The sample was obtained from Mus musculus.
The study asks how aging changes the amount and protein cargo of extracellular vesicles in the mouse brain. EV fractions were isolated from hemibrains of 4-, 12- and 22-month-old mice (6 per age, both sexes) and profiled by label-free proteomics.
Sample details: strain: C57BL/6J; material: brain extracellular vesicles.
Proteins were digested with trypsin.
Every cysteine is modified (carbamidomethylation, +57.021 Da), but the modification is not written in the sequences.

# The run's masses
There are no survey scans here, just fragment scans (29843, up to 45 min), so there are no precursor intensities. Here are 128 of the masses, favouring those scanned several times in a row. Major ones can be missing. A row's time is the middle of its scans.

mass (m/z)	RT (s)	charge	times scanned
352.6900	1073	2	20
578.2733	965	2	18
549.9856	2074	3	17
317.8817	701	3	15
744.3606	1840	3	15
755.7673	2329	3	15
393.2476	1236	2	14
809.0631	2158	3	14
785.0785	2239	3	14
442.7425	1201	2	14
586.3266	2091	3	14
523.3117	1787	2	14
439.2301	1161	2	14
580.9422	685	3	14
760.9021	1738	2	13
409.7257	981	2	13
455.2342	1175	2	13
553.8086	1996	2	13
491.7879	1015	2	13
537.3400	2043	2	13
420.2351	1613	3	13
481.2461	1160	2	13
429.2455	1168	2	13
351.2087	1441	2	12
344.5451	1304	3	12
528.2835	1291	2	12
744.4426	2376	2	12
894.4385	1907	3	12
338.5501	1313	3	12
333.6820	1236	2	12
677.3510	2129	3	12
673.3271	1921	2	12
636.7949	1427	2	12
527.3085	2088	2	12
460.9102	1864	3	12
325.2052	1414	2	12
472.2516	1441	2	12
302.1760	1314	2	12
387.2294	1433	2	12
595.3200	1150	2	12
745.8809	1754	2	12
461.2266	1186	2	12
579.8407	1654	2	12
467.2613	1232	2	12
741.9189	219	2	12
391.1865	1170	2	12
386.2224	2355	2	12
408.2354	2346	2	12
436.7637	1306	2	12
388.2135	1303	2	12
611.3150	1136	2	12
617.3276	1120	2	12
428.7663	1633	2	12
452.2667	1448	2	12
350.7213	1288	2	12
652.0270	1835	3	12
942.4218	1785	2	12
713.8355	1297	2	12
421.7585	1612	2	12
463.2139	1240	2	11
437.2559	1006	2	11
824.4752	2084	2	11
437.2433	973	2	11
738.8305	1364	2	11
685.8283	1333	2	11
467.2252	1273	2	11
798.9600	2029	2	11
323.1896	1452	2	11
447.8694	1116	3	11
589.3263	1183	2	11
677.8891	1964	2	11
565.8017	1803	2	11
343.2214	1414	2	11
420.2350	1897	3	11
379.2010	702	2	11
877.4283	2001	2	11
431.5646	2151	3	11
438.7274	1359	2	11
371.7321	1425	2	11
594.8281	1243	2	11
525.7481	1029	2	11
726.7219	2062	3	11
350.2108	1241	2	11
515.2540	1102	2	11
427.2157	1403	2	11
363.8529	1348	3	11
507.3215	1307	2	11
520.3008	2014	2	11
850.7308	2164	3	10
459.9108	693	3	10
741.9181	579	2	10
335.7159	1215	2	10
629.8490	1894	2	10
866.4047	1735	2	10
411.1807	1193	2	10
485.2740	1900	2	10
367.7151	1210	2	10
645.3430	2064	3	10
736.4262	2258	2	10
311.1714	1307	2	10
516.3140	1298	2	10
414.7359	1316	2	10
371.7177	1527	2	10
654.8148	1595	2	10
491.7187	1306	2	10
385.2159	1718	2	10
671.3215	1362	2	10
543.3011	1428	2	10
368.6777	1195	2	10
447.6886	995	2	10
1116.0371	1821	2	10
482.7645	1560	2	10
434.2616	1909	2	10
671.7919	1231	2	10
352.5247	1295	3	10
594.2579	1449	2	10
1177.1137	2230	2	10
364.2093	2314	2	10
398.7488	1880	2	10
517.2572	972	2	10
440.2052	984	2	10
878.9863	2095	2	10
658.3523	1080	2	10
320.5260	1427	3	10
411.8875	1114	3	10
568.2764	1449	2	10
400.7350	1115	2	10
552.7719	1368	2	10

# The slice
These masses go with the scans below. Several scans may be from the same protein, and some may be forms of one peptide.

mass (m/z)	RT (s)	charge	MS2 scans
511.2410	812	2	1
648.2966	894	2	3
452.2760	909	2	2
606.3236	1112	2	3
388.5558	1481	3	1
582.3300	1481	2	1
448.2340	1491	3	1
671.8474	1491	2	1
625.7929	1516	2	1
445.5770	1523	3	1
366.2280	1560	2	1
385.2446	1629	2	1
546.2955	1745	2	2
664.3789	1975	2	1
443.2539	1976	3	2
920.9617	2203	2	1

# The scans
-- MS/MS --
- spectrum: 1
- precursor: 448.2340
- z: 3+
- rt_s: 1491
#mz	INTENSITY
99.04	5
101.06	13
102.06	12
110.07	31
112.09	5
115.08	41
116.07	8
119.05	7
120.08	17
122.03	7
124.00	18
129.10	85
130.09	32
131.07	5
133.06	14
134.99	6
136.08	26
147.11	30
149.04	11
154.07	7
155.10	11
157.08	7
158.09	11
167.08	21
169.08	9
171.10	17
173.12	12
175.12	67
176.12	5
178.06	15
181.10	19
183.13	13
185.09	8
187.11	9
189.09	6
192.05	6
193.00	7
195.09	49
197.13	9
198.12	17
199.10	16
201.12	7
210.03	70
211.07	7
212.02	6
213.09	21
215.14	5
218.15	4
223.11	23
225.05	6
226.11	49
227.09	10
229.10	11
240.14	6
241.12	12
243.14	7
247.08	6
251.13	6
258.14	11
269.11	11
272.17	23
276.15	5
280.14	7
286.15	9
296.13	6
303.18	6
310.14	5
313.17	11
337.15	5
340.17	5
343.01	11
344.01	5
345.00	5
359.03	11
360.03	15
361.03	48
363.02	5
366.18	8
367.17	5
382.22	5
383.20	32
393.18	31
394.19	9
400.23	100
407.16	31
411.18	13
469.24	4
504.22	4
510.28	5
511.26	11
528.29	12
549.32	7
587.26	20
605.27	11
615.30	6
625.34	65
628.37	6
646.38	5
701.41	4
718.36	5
Interpretation: GHPDPTLPQPQR [0.99]
Source protein: Palmitoyl thioesterase CPT1C (Cpt1c, Q8BGD5)
Ions assigned: 110.07 = Imm-H, 112.09 = Imm-R-NH3, 158.09 = y1-NH3, 175.12 = y1, 195.09 = b2, 286.15 = y2-NH3, 303.18 = y2, 313.17 = y5++, 382.22 = y3-H2O, 383.20 = y3-NH3, 400.23 = y3, 407.16 = b4, 504.22 = b5, 510.28 = y4-H2O, 511.26 = y4-NH3, 528.29 = y4, 587.26 = b6-H2O, 605.27 = b6, 625.34 = y5, 718.36 = b7

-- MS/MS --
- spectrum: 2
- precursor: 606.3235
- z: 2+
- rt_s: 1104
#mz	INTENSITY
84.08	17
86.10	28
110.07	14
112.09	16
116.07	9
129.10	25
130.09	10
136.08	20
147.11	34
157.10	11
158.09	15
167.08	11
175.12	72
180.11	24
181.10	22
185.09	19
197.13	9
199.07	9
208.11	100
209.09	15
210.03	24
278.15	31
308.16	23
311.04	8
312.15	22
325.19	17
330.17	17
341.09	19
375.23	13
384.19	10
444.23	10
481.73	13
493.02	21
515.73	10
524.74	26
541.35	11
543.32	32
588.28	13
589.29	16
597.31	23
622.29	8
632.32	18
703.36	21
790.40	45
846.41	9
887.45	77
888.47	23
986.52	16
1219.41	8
Interpretation: QPVPSAQETVR [0.99]
Source protein: Palmitoyl thioesterase CPT1C (Cpt1c, Q8BGD5)
Ions assigned: 112.09 = Imm-R-NH3, 158.09 = y1-NH3, 167.08 = internal-PS-H2O, 175.12 = y1, 185.09 = internal-PS, 197.13 = internal-PV, 208.11 = b2-H2O, 209.09 = b2-NH3, 308.16 = b3-NH3, 325.19 = b3, 330.17 = internal-ETV, 375.23 = y3, 444.23 = y8++, 597.31 = p-H2O++, 632.32 = y5, 703.36 = y6, 790.40 = y7, 887.45 = y8, 986.52 = y9

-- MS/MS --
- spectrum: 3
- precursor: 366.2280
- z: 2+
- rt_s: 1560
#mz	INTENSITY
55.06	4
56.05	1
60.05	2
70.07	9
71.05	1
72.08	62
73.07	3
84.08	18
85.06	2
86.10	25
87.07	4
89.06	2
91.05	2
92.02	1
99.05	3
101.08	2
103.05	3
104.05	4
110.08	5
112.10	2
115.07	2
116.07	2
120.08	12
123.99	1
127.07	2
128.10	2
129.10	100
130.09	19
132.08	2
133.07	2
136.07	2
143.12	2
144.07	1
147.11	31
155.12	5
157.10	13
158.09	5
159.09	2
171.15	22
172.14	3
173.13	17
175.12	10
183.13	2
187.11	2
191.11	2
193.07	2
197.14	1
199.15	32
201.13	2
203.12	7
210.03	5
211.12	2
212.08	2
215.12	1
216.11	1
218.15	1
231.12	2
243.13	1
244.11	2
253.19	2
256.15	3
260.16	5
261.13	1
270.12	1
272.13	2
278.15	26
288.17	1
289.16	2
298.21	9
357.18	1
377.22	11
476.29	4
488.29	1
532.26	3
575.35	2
Interpretation: GVVVVMK [0.95]
Source protein: Large ribosomal subunit protein eL28 (Rpl28, P41105)
Ions assigned: 72.08 = Imm-V, 104.05 = Imm-M, 129.10 = a2, 147.11 = y1, 157.10 = b2, 171.15 = internal-VV-CO, 199.15 = internal-VV, 203.12 = internal-VM-CO, 231.12 = internal-VM, 278.15 = y2, 377.22 = y3, 476.29 = y4, 575.35 = y5

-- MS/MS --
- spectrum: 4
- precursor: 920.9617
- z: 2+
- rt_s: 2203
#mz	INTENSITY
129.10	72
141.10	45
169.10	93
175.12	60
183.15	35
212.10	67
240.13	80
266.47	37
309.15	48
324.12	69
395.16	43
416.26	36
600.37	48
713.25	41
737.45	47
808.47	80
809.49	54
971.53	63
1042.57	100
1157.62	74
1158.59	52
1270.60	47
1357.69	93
Interpretation: EDPAASLDAYAHALLAGR [0.90]
Source protein: Palmitoyl thioesterase CPT1C (Cpt1c, Q8BGD5)
Ions assigned: 141.10 = internal-PA-CO, 169.10 = internal-PA, 175.12 = y1, 240.13 = internal-PAA, 324.12 = b3-H2O, 395.16 = b4-H2O, 416.26 = y4, 737.45 = y7, 808.47 = y8, 971.53 = y9, 1042.57 = y10, 1157.62 = y11

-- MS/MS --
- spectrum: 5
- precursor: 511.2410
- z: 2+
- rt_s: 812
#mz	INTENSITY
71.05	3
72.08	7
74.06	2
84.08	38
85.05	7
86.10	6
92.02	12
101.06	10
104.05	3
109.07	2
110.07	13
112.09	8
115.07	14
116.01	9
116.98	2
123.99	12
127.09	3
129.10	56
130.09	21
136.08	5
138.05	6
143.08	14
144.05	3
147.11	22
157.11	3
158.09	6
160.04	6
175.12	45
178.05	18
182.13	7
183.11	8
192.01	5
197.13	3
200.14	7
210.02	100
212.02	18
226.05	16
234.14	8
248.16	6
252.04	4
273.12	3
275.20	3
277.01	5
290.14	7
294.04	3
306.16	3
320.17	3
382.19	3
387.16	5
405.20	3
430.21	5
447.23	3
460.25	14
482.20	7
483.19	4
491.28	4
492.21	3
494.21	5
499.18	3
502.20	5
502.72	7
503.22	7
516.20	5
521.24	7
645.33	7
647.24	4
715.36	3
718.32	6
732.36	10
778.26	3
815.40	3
Interpretation: AAM[Oxidation]SGQGIDR [0.99]
Source protein: Palmitoyl thioesterase CPT1C (Cpt1c, Q8BGD5)
Ions assigned: 86.10 = Imm-L/I, 104.05 = Imm-M, 112.09 = Imm-R-NH3, 143.08 = b2, 157.11 = y1-H2O, 158.09 = y1-NH3, 175.12 = y1, 273.12 = y2-NH3, 290.14 = y2, 460.25 = y4, 502.72 = p-NH3++, 645.33 = y6, 732.36 = y7, 815.40 = y8-CH4SO

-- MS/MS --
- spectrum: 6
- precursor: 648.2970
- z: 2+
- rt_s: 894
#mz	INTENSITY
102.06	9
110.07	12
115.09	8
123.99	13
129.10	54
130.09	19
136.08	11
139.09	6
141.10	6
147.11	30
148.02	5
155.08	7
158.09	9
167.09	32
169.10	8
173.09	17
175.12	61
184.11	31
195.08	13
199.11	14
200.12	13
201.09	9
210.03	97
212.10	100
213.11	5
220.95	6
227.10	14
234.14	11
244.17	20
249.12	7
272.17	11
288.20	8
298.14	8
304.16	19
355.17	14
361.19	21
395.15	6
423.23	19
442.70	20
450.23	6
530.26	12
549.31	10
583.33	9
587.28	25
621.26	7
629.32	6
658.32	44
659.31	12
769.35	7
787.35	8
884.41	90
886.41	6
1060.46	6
Interpretation: AEPNPEAGPEER [0.99]
Source protein: Diacylglycerol kinase zeta (Dgkz, Q80UP3)
Ions assigned: 102.06 = Imm-E, 158.09 = y1-NH3, 173.09 = a2, 175.12 = y1, 201.09 = b2, 298.14 = b3, 304.16 = y2, 395.15 = b4-NH3, 442.70 = y8++, 530.26 = y4, 587.28 = y5, 621.26 = b6-NH3, 658.32 = y6, 769.35 = y7-H2O, 787.35 = y7, 884.41 = y8

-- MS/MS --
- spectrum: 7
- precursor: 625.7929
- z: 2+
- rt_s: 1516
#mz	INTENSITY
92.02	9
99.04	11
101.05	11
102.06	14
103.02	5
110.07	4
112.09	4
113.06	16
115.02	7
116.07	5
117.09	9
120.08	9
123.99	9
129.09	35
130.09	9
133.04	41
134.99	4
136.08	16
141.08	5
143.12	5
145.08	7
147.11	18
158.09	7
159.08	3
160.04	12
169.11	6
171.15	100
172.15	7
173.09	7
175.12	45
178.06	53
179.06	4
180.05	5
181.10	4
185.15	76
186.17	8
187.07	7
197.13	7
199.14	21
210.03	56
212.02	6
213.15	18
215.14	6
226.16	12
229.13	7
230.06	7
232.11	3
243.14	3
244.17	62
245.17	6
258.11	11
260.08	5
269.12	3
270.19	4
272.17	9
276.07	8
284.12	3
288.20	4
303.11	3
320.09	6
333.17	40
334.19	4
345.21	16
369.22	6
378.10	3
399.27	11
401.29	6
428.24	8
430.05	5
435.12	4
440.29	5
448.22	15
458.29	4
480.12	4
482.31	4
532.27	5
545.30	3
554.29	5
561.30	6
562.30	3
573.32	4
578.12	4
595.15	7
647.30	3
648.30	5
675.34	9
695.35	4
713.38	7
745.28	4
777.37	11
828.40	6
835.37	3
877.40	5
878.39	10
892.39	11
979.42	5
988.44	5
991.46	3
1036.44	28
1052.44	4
Interpretation: VVCDGM[Oxidation]DLTPK [0.99]
Source protein: Diacylglycerol kinase zeta (Dgkz, Q80UP3)
Ions assigned: 130.09 = y1-NH3, 147.11 = y1, 171.15 = a2, 199.14 = b2, 244.17 = y2, 320.09 = internal-DGM[Oxidation], 345.21 = y3, 435.12 = internal-DGM[Oxidation]D, 440.29 = y4-H2O, 458.29 = y4, 480.12 = internal-CDGM[Oxidation], 573.32 = y5, 713.38 = y7-CH4SO, 988.44 = y9-CH4SO, 1052.44 = y9
Apparently also in the isolation window: VIGSGCNLDSAR, charge 2, m/z 624.80; its peaks: 175.12 = y1, 448.22 = y4, 561.30 = y5, 675.34 = y6, 892.39 = y8

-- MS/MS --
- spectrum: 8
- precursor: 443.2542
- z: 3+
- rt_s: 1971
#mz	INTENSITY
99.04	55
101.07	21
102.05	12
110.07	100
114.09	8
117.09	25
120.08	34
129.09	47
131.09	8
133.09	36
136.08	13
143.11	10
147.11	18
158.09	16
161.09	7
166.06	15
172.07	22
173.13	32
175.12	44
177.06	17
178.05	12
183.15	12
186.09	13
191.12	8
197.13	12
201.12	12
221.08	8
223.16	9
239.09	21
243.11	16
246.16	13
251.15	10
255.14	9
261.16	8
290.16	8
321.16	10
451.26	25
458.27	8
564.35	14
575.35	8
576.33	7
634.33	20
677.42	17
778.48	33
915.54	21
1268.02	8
Interpretation: AGNAVHTLLLYR [0.99]
Source protein: Palmitoyl thioesterase CPT1C (Cpt1c, Q8BGD5)
Ions assigned: 101.07 = a2, 110.07 = Imm-H, 136.08 = Imm-Y, 158.09 = y1-NH3, 175.12 = y1, 243.11 = b3, 321.16 = y2-NH3, 451.26 = y3, 458.27 = y7++, 564.35 = y4, 677.42 = y5, 778.48 = y6, 915.54 = y7

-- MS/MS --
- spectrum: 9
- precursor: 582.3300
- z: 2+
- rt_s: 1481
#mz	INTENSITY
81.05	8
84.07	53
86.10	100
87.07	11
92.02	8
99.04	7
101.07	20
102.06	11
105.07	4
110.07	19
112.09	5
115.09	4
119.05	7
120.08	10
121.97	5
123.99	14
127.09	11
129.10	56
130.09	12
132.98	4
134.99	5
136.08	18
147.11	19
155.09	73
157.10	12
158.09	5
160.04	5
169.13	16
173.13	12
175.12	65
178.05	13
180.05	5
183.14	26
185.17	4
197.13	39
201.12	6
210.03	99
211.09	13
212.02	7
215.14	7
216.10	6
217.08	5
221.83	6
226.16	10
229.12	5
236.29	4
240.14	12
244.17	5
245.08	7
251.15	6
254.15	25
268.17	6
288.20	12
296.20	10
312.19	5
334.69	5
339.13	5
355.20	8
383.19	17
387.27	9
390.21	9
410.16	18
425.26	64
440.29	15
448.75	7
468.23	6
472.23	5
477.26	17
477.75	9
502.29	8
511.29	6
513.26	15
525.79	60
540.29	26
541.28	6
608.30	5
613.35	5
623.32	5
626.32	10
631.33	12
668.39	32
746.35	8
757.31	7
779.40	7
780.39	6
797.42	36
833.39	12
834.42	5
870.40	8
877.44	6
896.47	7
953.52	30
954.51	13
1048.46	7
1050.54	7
Interpretation: IPGVEKDHLR [0.99]
Source protein: Palmitoyl thioesterase CPT1C (Cpt1c, Q8BGD5)
Ions assigned: 86.10 = Imm-L/I, 102.06 = Imm-E, 110.07 = Imm-H, 112.09 = Imm-R-NH3, 158.09 = y1-NH3, 175.12 = y1, 254.15 = internal-PGV, 268.17 = b3, 288.20 = y2, 383.19 = internal-PGVE, 390.21 = y6-H2O++, 425.26 = y3, 448.75 = y7++, 477.26 = y8++, 511.29 = internal-PGVEK, 525.79 = y9++, 540.29 = y4, 668.39 = y5, 780.39 = y6-NH3, 797.42 = y6, 953.52 = y8

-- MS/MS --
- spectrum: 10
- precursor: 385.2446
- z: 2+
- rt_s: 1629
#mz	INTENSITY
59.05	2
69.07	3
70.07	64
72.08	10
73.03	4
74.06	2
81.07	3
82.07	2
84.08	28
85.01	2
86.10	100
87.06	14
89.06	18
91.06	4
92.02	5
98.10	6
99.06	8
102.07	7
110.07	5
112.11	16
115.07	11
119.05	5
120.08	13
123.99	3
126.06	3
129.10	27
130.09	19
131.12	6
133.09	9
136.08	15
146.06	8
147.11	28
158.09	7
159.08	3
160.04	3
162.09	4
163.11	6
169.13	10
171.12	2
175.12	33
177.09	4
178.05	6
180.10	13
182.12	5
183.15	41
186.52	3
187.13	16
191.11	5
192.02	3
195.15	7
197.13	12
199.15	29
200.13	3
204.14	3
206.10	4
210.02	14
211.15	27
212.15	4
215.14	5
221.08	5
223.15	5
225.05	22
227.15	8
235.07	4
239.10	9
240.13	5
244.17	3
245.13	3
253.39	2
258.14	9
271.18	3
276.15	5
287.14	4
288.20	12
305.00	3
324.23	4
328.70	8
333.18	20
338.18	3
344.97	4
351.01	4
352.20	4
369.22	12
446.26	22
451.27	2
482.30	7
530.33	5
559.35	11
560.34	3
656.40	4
Interpretation: LPLLGEK [0.50]; else LPILGEK [0.50]
These differ only by I and L, which have the same mass.
Source protein: Acetyl-CoA carboxylase 2 (Acacb, E9Q4Z2) (or a close relative)
Ions assigned (top candidate): 70.07 = Imm-P, 86.10 = Imm-L/I, 129.10 = y1-H2O, 130.09 = y1-NH3, 147.11 = y1, 183.15 = a2, 211.15 = b2, 258.14 = y2-H2O, 276.15 = y2, 324.23 = b3, 328.70 = y6++, 333.18 = y3, 446.26 = y4, 559.35 = y5, 656.40 = y6

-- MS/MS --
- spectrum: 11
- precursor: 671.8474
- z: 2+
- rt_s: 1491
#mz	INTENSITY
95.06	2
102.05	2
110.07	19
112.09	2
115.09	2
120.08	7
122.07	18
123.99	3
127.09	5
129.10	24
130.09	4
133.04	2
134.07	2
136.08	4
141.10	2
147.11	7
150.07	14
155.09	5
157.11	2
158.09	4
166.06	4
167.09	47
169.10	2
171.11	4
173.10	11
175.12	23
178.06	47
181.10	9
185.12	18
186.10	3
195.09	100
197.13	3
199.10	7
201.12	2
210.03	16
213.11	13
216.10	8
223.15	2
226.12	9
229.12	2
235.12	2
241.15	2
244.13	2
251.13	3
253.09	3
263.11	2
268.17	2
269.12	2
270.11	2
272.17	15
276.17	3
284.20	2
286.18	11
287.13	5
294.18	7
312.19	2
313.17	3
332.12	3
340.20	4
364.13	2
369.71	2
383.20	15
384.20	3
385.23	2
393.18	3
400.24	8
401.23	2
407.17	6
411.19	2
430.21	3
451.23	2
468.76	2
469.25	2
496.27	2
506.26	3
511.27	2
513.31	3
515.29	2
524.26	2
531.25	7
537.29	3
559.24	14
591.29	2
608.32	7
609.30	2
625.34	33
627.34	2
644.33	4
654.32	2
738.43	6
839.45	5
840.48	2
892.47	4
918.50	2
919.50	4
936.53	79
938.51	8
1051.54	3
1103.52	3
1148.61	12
Same neutral mass as scan 1, at another charge and at about the same time. Recurring here: scan 1's b2, b4, y1 and y5.
Interpretation: GHPDPTLPQPQR [0.99]
Source protein: Palmitoyl thioesterase CPT1C (Cpt1c, Q8BGD5)
Ions assigned: 110.07 = Imm-H, 112.09 = Imm-R-NH3, 158.09 = y1-NH3, 167.09 = a2, 175.12 = y1, 195.09 = b2, 294.18 = internal-PTL-H2O, 312.19 = internal-PTL, 369.71 = y6++, 383.20 = y3-NH3, 407.17 = b4, 411.19 = internal-PDPT, 468.76 = y8++, 608.32 = y5-NH3, 625.34 = y5, 738.43 = y6, 919.50 = y8-NH3, 936.53 = y8, 1148.61 = y10

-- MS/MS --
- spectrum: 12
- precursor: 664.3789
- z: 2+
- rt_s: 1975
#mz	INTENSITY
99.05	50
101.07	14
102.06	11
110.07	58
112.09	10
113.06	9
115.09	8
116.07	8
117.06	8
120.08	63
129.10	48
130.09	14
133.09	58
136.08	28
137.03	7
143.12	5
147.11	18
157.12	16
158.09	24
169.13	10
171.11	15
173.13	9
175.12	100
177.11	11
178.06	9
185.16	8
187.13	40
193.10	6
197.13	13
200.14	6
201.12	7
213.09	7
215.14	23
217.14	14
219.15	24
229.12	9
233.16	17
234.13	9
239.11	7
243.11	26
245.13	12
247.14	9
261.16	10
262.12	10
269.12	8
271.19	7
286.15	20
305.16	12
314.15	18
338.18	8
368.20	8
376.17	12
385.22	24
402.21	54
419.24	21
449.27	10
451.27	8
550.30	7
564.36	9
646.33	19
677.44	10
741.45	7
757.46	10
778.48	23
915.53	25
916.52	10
The same neutral mass as scan 8, at another charge and at about the same time. The peaks in common include scan 8's b3, y1, y3, y4, y6 and y7.
Interpretation: AGNAVHTLLLYR [0.99]
Source protein: Palmitoyl thioesterase CPT1C (Cpt1c, Q8BGD5)
Ions assigned: 101.07 = a2, 110.07 = Imm-H, 112.09 = Imm-R-NH3, 136.08 = Imm-Y, 158.09 = y1-NH3, 175.12 = y1, 243.11 = b3, 314.15 = b4, 338.18 = y2, 449.27 = y7-H2O++, 451.27 = y3, 564.36 = y4, 677.44 = y5, 778.48 = y6, 915.53 = y7

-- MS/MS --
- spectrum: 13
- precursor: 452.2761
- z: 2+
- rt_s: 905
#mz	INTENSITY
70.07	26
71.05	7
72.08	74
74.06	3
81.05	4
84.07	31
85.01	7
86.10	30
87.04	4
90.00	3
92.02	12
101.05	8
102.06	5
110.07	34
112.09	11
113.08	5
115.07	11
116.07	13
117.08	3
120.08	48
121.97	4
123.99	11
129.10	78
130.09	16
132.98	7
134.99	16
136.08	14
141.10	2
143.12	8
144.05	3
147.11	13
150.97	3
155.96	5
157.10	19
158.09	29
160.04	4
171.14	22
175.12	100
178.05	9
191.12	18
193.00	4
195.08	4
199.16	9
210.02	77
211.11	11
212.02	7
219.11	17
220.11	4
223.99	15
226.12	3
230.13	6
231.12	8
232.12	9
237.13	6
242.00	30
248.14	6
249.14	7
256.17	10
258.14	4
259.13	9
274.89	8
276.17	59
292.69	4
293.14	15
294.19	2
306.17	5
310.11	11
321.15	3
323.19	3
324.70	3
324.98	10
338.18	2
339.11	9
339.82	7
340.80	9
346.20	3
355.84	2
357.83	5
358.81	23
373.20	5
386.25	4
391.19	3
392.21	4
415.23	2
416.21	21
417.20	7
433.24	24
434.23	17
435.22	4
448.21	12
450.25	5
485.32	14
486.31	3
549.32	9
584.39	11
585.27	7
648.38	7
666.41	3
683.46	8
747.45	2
Against scan 3, this peptide measures about 172.10 Da heavier. Shared peaks include that scan's b2. Moved by the same mass: that scan's y2 to 450.25 (y3 here), y3 to 549.32 (y4 here), y4 to 648.38 (y5 here), y5 to 747.45 (y6 here).
Interpretation: GVVVVM[Oxidation]KR [0.98]
Source protein: Large ribosomal subunit protein eL28 (Rpl28, P41105)
Ions assigned: 72.08 = Imm-V, 112.09 = Imm-R-NH3, 129.10 = a2, 157.10 = b2, 158.09 = y1-NH3, 175.12 = y1, 256.17 = b3, 324.70 = y5++, 386.25 = y3-CH4SO, 450.25 = y3, 485.32 = y4-CH4SO, 549.32 = y4, 584.39 = y5-CH4SO, 648.38 = y5, 683.46 = y6-CH4SO, 747.45 = y6

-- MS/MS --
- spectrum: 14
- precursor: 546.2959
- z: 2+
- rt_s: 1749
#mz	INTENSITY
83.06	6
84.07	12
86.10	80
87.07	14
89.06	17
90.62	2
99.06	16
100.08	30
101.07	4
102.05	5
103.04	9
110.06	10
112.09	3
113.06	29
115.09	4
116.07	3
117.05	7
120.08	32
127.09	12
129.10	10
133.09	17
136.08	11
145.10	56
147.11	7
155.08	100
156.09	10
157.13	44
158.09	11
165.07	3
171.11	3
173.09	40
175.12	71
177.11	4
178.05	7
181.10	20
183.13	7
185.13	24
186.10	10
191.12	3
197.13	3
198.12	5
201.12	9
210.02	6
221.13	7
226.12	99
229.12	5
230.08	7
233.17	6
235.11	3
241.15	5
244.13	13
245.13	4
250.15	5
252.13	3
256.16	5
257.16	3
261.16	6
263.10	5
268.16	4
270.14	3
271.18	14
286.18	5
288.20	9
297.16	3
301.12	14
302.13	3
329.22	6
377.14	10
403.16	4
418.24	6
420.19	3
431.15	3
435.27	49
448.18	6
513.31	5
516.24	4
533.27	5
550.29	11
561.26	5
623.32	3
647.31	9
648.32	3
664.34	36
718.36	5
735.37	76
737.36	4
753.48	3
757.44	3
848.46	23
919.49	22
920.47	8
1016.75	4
Interpretation: ATALANDFLR [0.99]
Source protein: Palmitoyl thioesterase CPT1C (Cpt1c, Q8BGD5)
Ions assigned: 86.10 = Imm-L/I, 112.09 = Imm-R-NH3, 120.08 = Imm-F, 145.10 = a2, 155.08 = b2-H2O, 157.13 = internal-AL-CO, 158.09 = y1-NH3, 173.09 = b2, 175.12 = y1, 185.13 = internal-AL, 226.12 = b3-H2O, 230.08 = internal-ND, 233.17 = internal-FL-CO, 244.13 = b3, 256.16 = internal-ALA, 261.16 = internal-FL, 268.16 = internal-TAL-H2O, 271.18 = y2-NH3, 286.18 = internal-TAL, 288.20 = y2, 301.12 = internal-AND, 418.24 = y3-NH3, 435.27 = y3, 448.18 = internal-ANDF, 533.27 = y4-NH3, 550.29 = y4, 647.31 = y5-NH3, 664.34 = y5, 718.36 = y6-NH3, 735.37 = y6, 848.46 = y7, 919.49 = y8

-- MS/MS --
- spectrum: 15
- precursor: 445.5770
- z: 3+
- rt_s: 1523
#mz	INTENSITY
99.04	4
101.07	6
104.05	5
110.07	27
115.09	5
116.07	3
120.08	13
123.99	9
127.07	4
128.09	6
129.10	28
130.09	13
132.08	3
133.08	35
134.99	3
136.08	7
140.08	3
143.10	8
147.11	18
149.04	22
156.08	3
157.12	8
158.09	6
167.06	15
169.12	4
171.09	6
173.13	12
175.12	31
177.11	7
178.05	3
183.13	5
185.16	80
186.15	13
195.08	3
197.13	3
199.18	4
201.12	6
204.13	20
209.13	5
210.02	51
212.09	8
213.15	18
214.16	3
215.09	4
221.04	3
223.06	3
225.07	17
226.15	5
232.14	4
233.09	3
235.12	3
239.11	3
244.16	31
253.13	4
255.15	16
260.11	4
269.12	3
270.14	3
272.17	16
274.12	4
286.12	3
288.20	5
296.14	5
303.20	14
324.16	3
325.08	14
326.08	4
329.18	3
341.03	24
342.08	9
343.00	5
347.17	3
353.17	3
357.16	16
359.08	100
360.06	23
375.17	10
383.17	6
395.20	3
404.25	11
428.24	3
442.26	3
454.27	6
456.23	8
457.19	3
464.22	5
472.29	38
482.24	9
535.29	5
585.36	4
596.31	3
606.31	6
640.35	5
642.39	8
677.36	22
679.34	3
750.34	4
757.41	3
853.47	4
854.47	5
Interpretation: VGTHSPNGLLSPR [0.99]
Source protein: Palmitoyl thioesterase CPT1C (Cpt1c, Q8BGD5)
Ions assigned: 110.07 = Imm-H, 129.10 = a2, 158.09 = y1-NH3, 175.12 = y1, 255.15 = y2-NH3, 272.17 = y2, 347.17 = b7++, 395.20 = b4, 454.27 = y4-H2O, 464.22 = b5-H2O, 472.29 = y4, 482.24 = b5, 585.36 = y5, 642.39 = y6, 750.34 = b8, 853.47 = y8

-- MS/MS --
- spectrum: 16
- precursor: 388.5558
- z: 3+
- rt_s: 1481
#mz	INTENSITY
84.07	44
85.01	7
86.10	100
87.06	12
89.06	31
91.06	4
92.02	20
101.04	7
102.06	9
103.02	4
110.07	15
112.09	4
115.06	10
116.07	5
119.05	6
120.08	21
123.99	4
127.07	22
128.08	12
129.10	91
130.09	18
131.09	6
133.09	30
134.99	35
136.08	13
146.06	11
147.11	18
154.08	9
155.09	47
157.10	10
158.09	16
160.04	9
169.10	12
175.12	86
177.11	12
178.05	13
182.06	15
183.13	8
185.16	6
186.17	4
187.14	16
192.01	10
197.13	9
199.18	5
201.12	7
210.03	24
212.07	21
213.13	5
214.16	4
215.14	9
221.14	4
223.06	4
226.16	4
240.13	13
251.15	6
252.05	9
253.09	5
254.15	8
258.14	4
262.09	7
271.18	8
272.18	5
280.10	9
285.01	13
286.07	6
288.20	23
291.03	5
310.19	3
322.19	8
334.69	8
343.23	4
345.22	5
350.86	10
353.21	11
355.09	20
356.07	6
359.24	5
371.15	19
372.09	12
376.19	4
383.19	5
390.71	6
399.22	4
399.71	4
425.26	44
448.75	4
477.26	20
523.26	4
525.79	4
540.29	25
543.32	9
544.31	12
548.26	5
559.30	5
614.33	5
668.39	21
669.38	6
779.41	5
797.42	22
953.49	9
The same neutral mass as scan 9, in a different charge state and at about the same time. Shared peaks include scan 9's y2, y3, y4, y5, y6, y7++, y8++ and y9++.
Interpretation: IPGVEKDHLR [0.99]
Source protein: Palmitoyl thioesterase CPT1C (Cpt1c, Q8BGD5)
Ions assigned: 86.10 = Imm-L/I, 102.06 = Imm-E, 110.07 = Imm-H, 112.09 = Imm-R-NH3, 158.09 = y1-NH3, 175.12 = y1, 213.13 = y3++, 254.15 = internal-PGV, 271.18 = y2-NH3, 288.20 = y2, 334.69 = y5++, 350.86 = y9+++, 383.19 = internal-PGVE, 390.71 = y6-NH3++, 399.22 = y6++, 425.26 = y3, 448.75 = y7++, 477.26 = y8++, 523.26 = y4-NH3, 525.79 = y9++, 540.29 = y4, 668.39 = y5, 779.41 = y6-H2O, 797.42 = y6

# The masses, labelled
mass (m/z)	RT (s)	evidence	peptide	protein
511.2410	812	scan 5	AAM[Oxidation]SGQGIDR	Cpt1c
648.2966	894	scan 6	AEPNPEAGPEER	Dgkz
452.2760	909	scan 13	GVVVVM[Oxidation]KR	Rpl28
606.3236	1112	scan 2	QPVPSAQETVR	Cpt1c
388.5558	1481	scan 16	IPGVEKDHLR	Cpt1c
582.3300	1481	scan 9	IPGVEKDHLR	Cpt1c
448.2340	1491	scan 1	GHPDPTLPQPQR	Cpt1c
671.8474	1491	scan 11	GHPDPTLPQPQR	Cpt1c
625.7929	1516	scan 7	VVCDGM[Oxidation]DLTPK	Dgkz
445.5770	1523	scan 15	VGTHSPNGLLSPR	Cpt1c
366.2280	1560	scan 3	GVVVVMK	Rpl28
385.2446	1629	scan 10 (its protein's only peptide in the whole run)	LPLLGEK (I or L uncertain)	Acacb (or a close relative) (rests on one peptide)
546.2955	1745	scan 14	ATALANDFLR	Cpt1c
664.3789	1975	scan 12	AGNAVHTLLLYR	Cpt1c
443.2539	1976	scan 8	AGNAVHTLLLYR	Cpt1c
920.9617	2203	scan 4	EDPAASLDAYAHALLAGR	Cpt1c

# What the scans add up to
- Scans 1, 2, 4, 5, 8, 9, 11, 12, 14, 15 and 16: 8 peptides of Palmitoyl thioesterase CPT1C (Cpt1c, Q8BGD5). These scans cover residues 174-184, 202-211, 271-282, 315-324, 343-355, 426-443, 502-513 and 641-650 of its 798 residues.
- Scans 3 and 13: 2 peptides of Large ribosomal subunit protein eL28 (Rpl28, P41105). These scans cover residues 59-66 of its 137 residues.
- Scans 6 and 7: 2 peptides of Diacylglycerol kinase zeta (Dgkz, Q80UP3). These scans cover residues 424-435 and 507-517 of its 929 residues.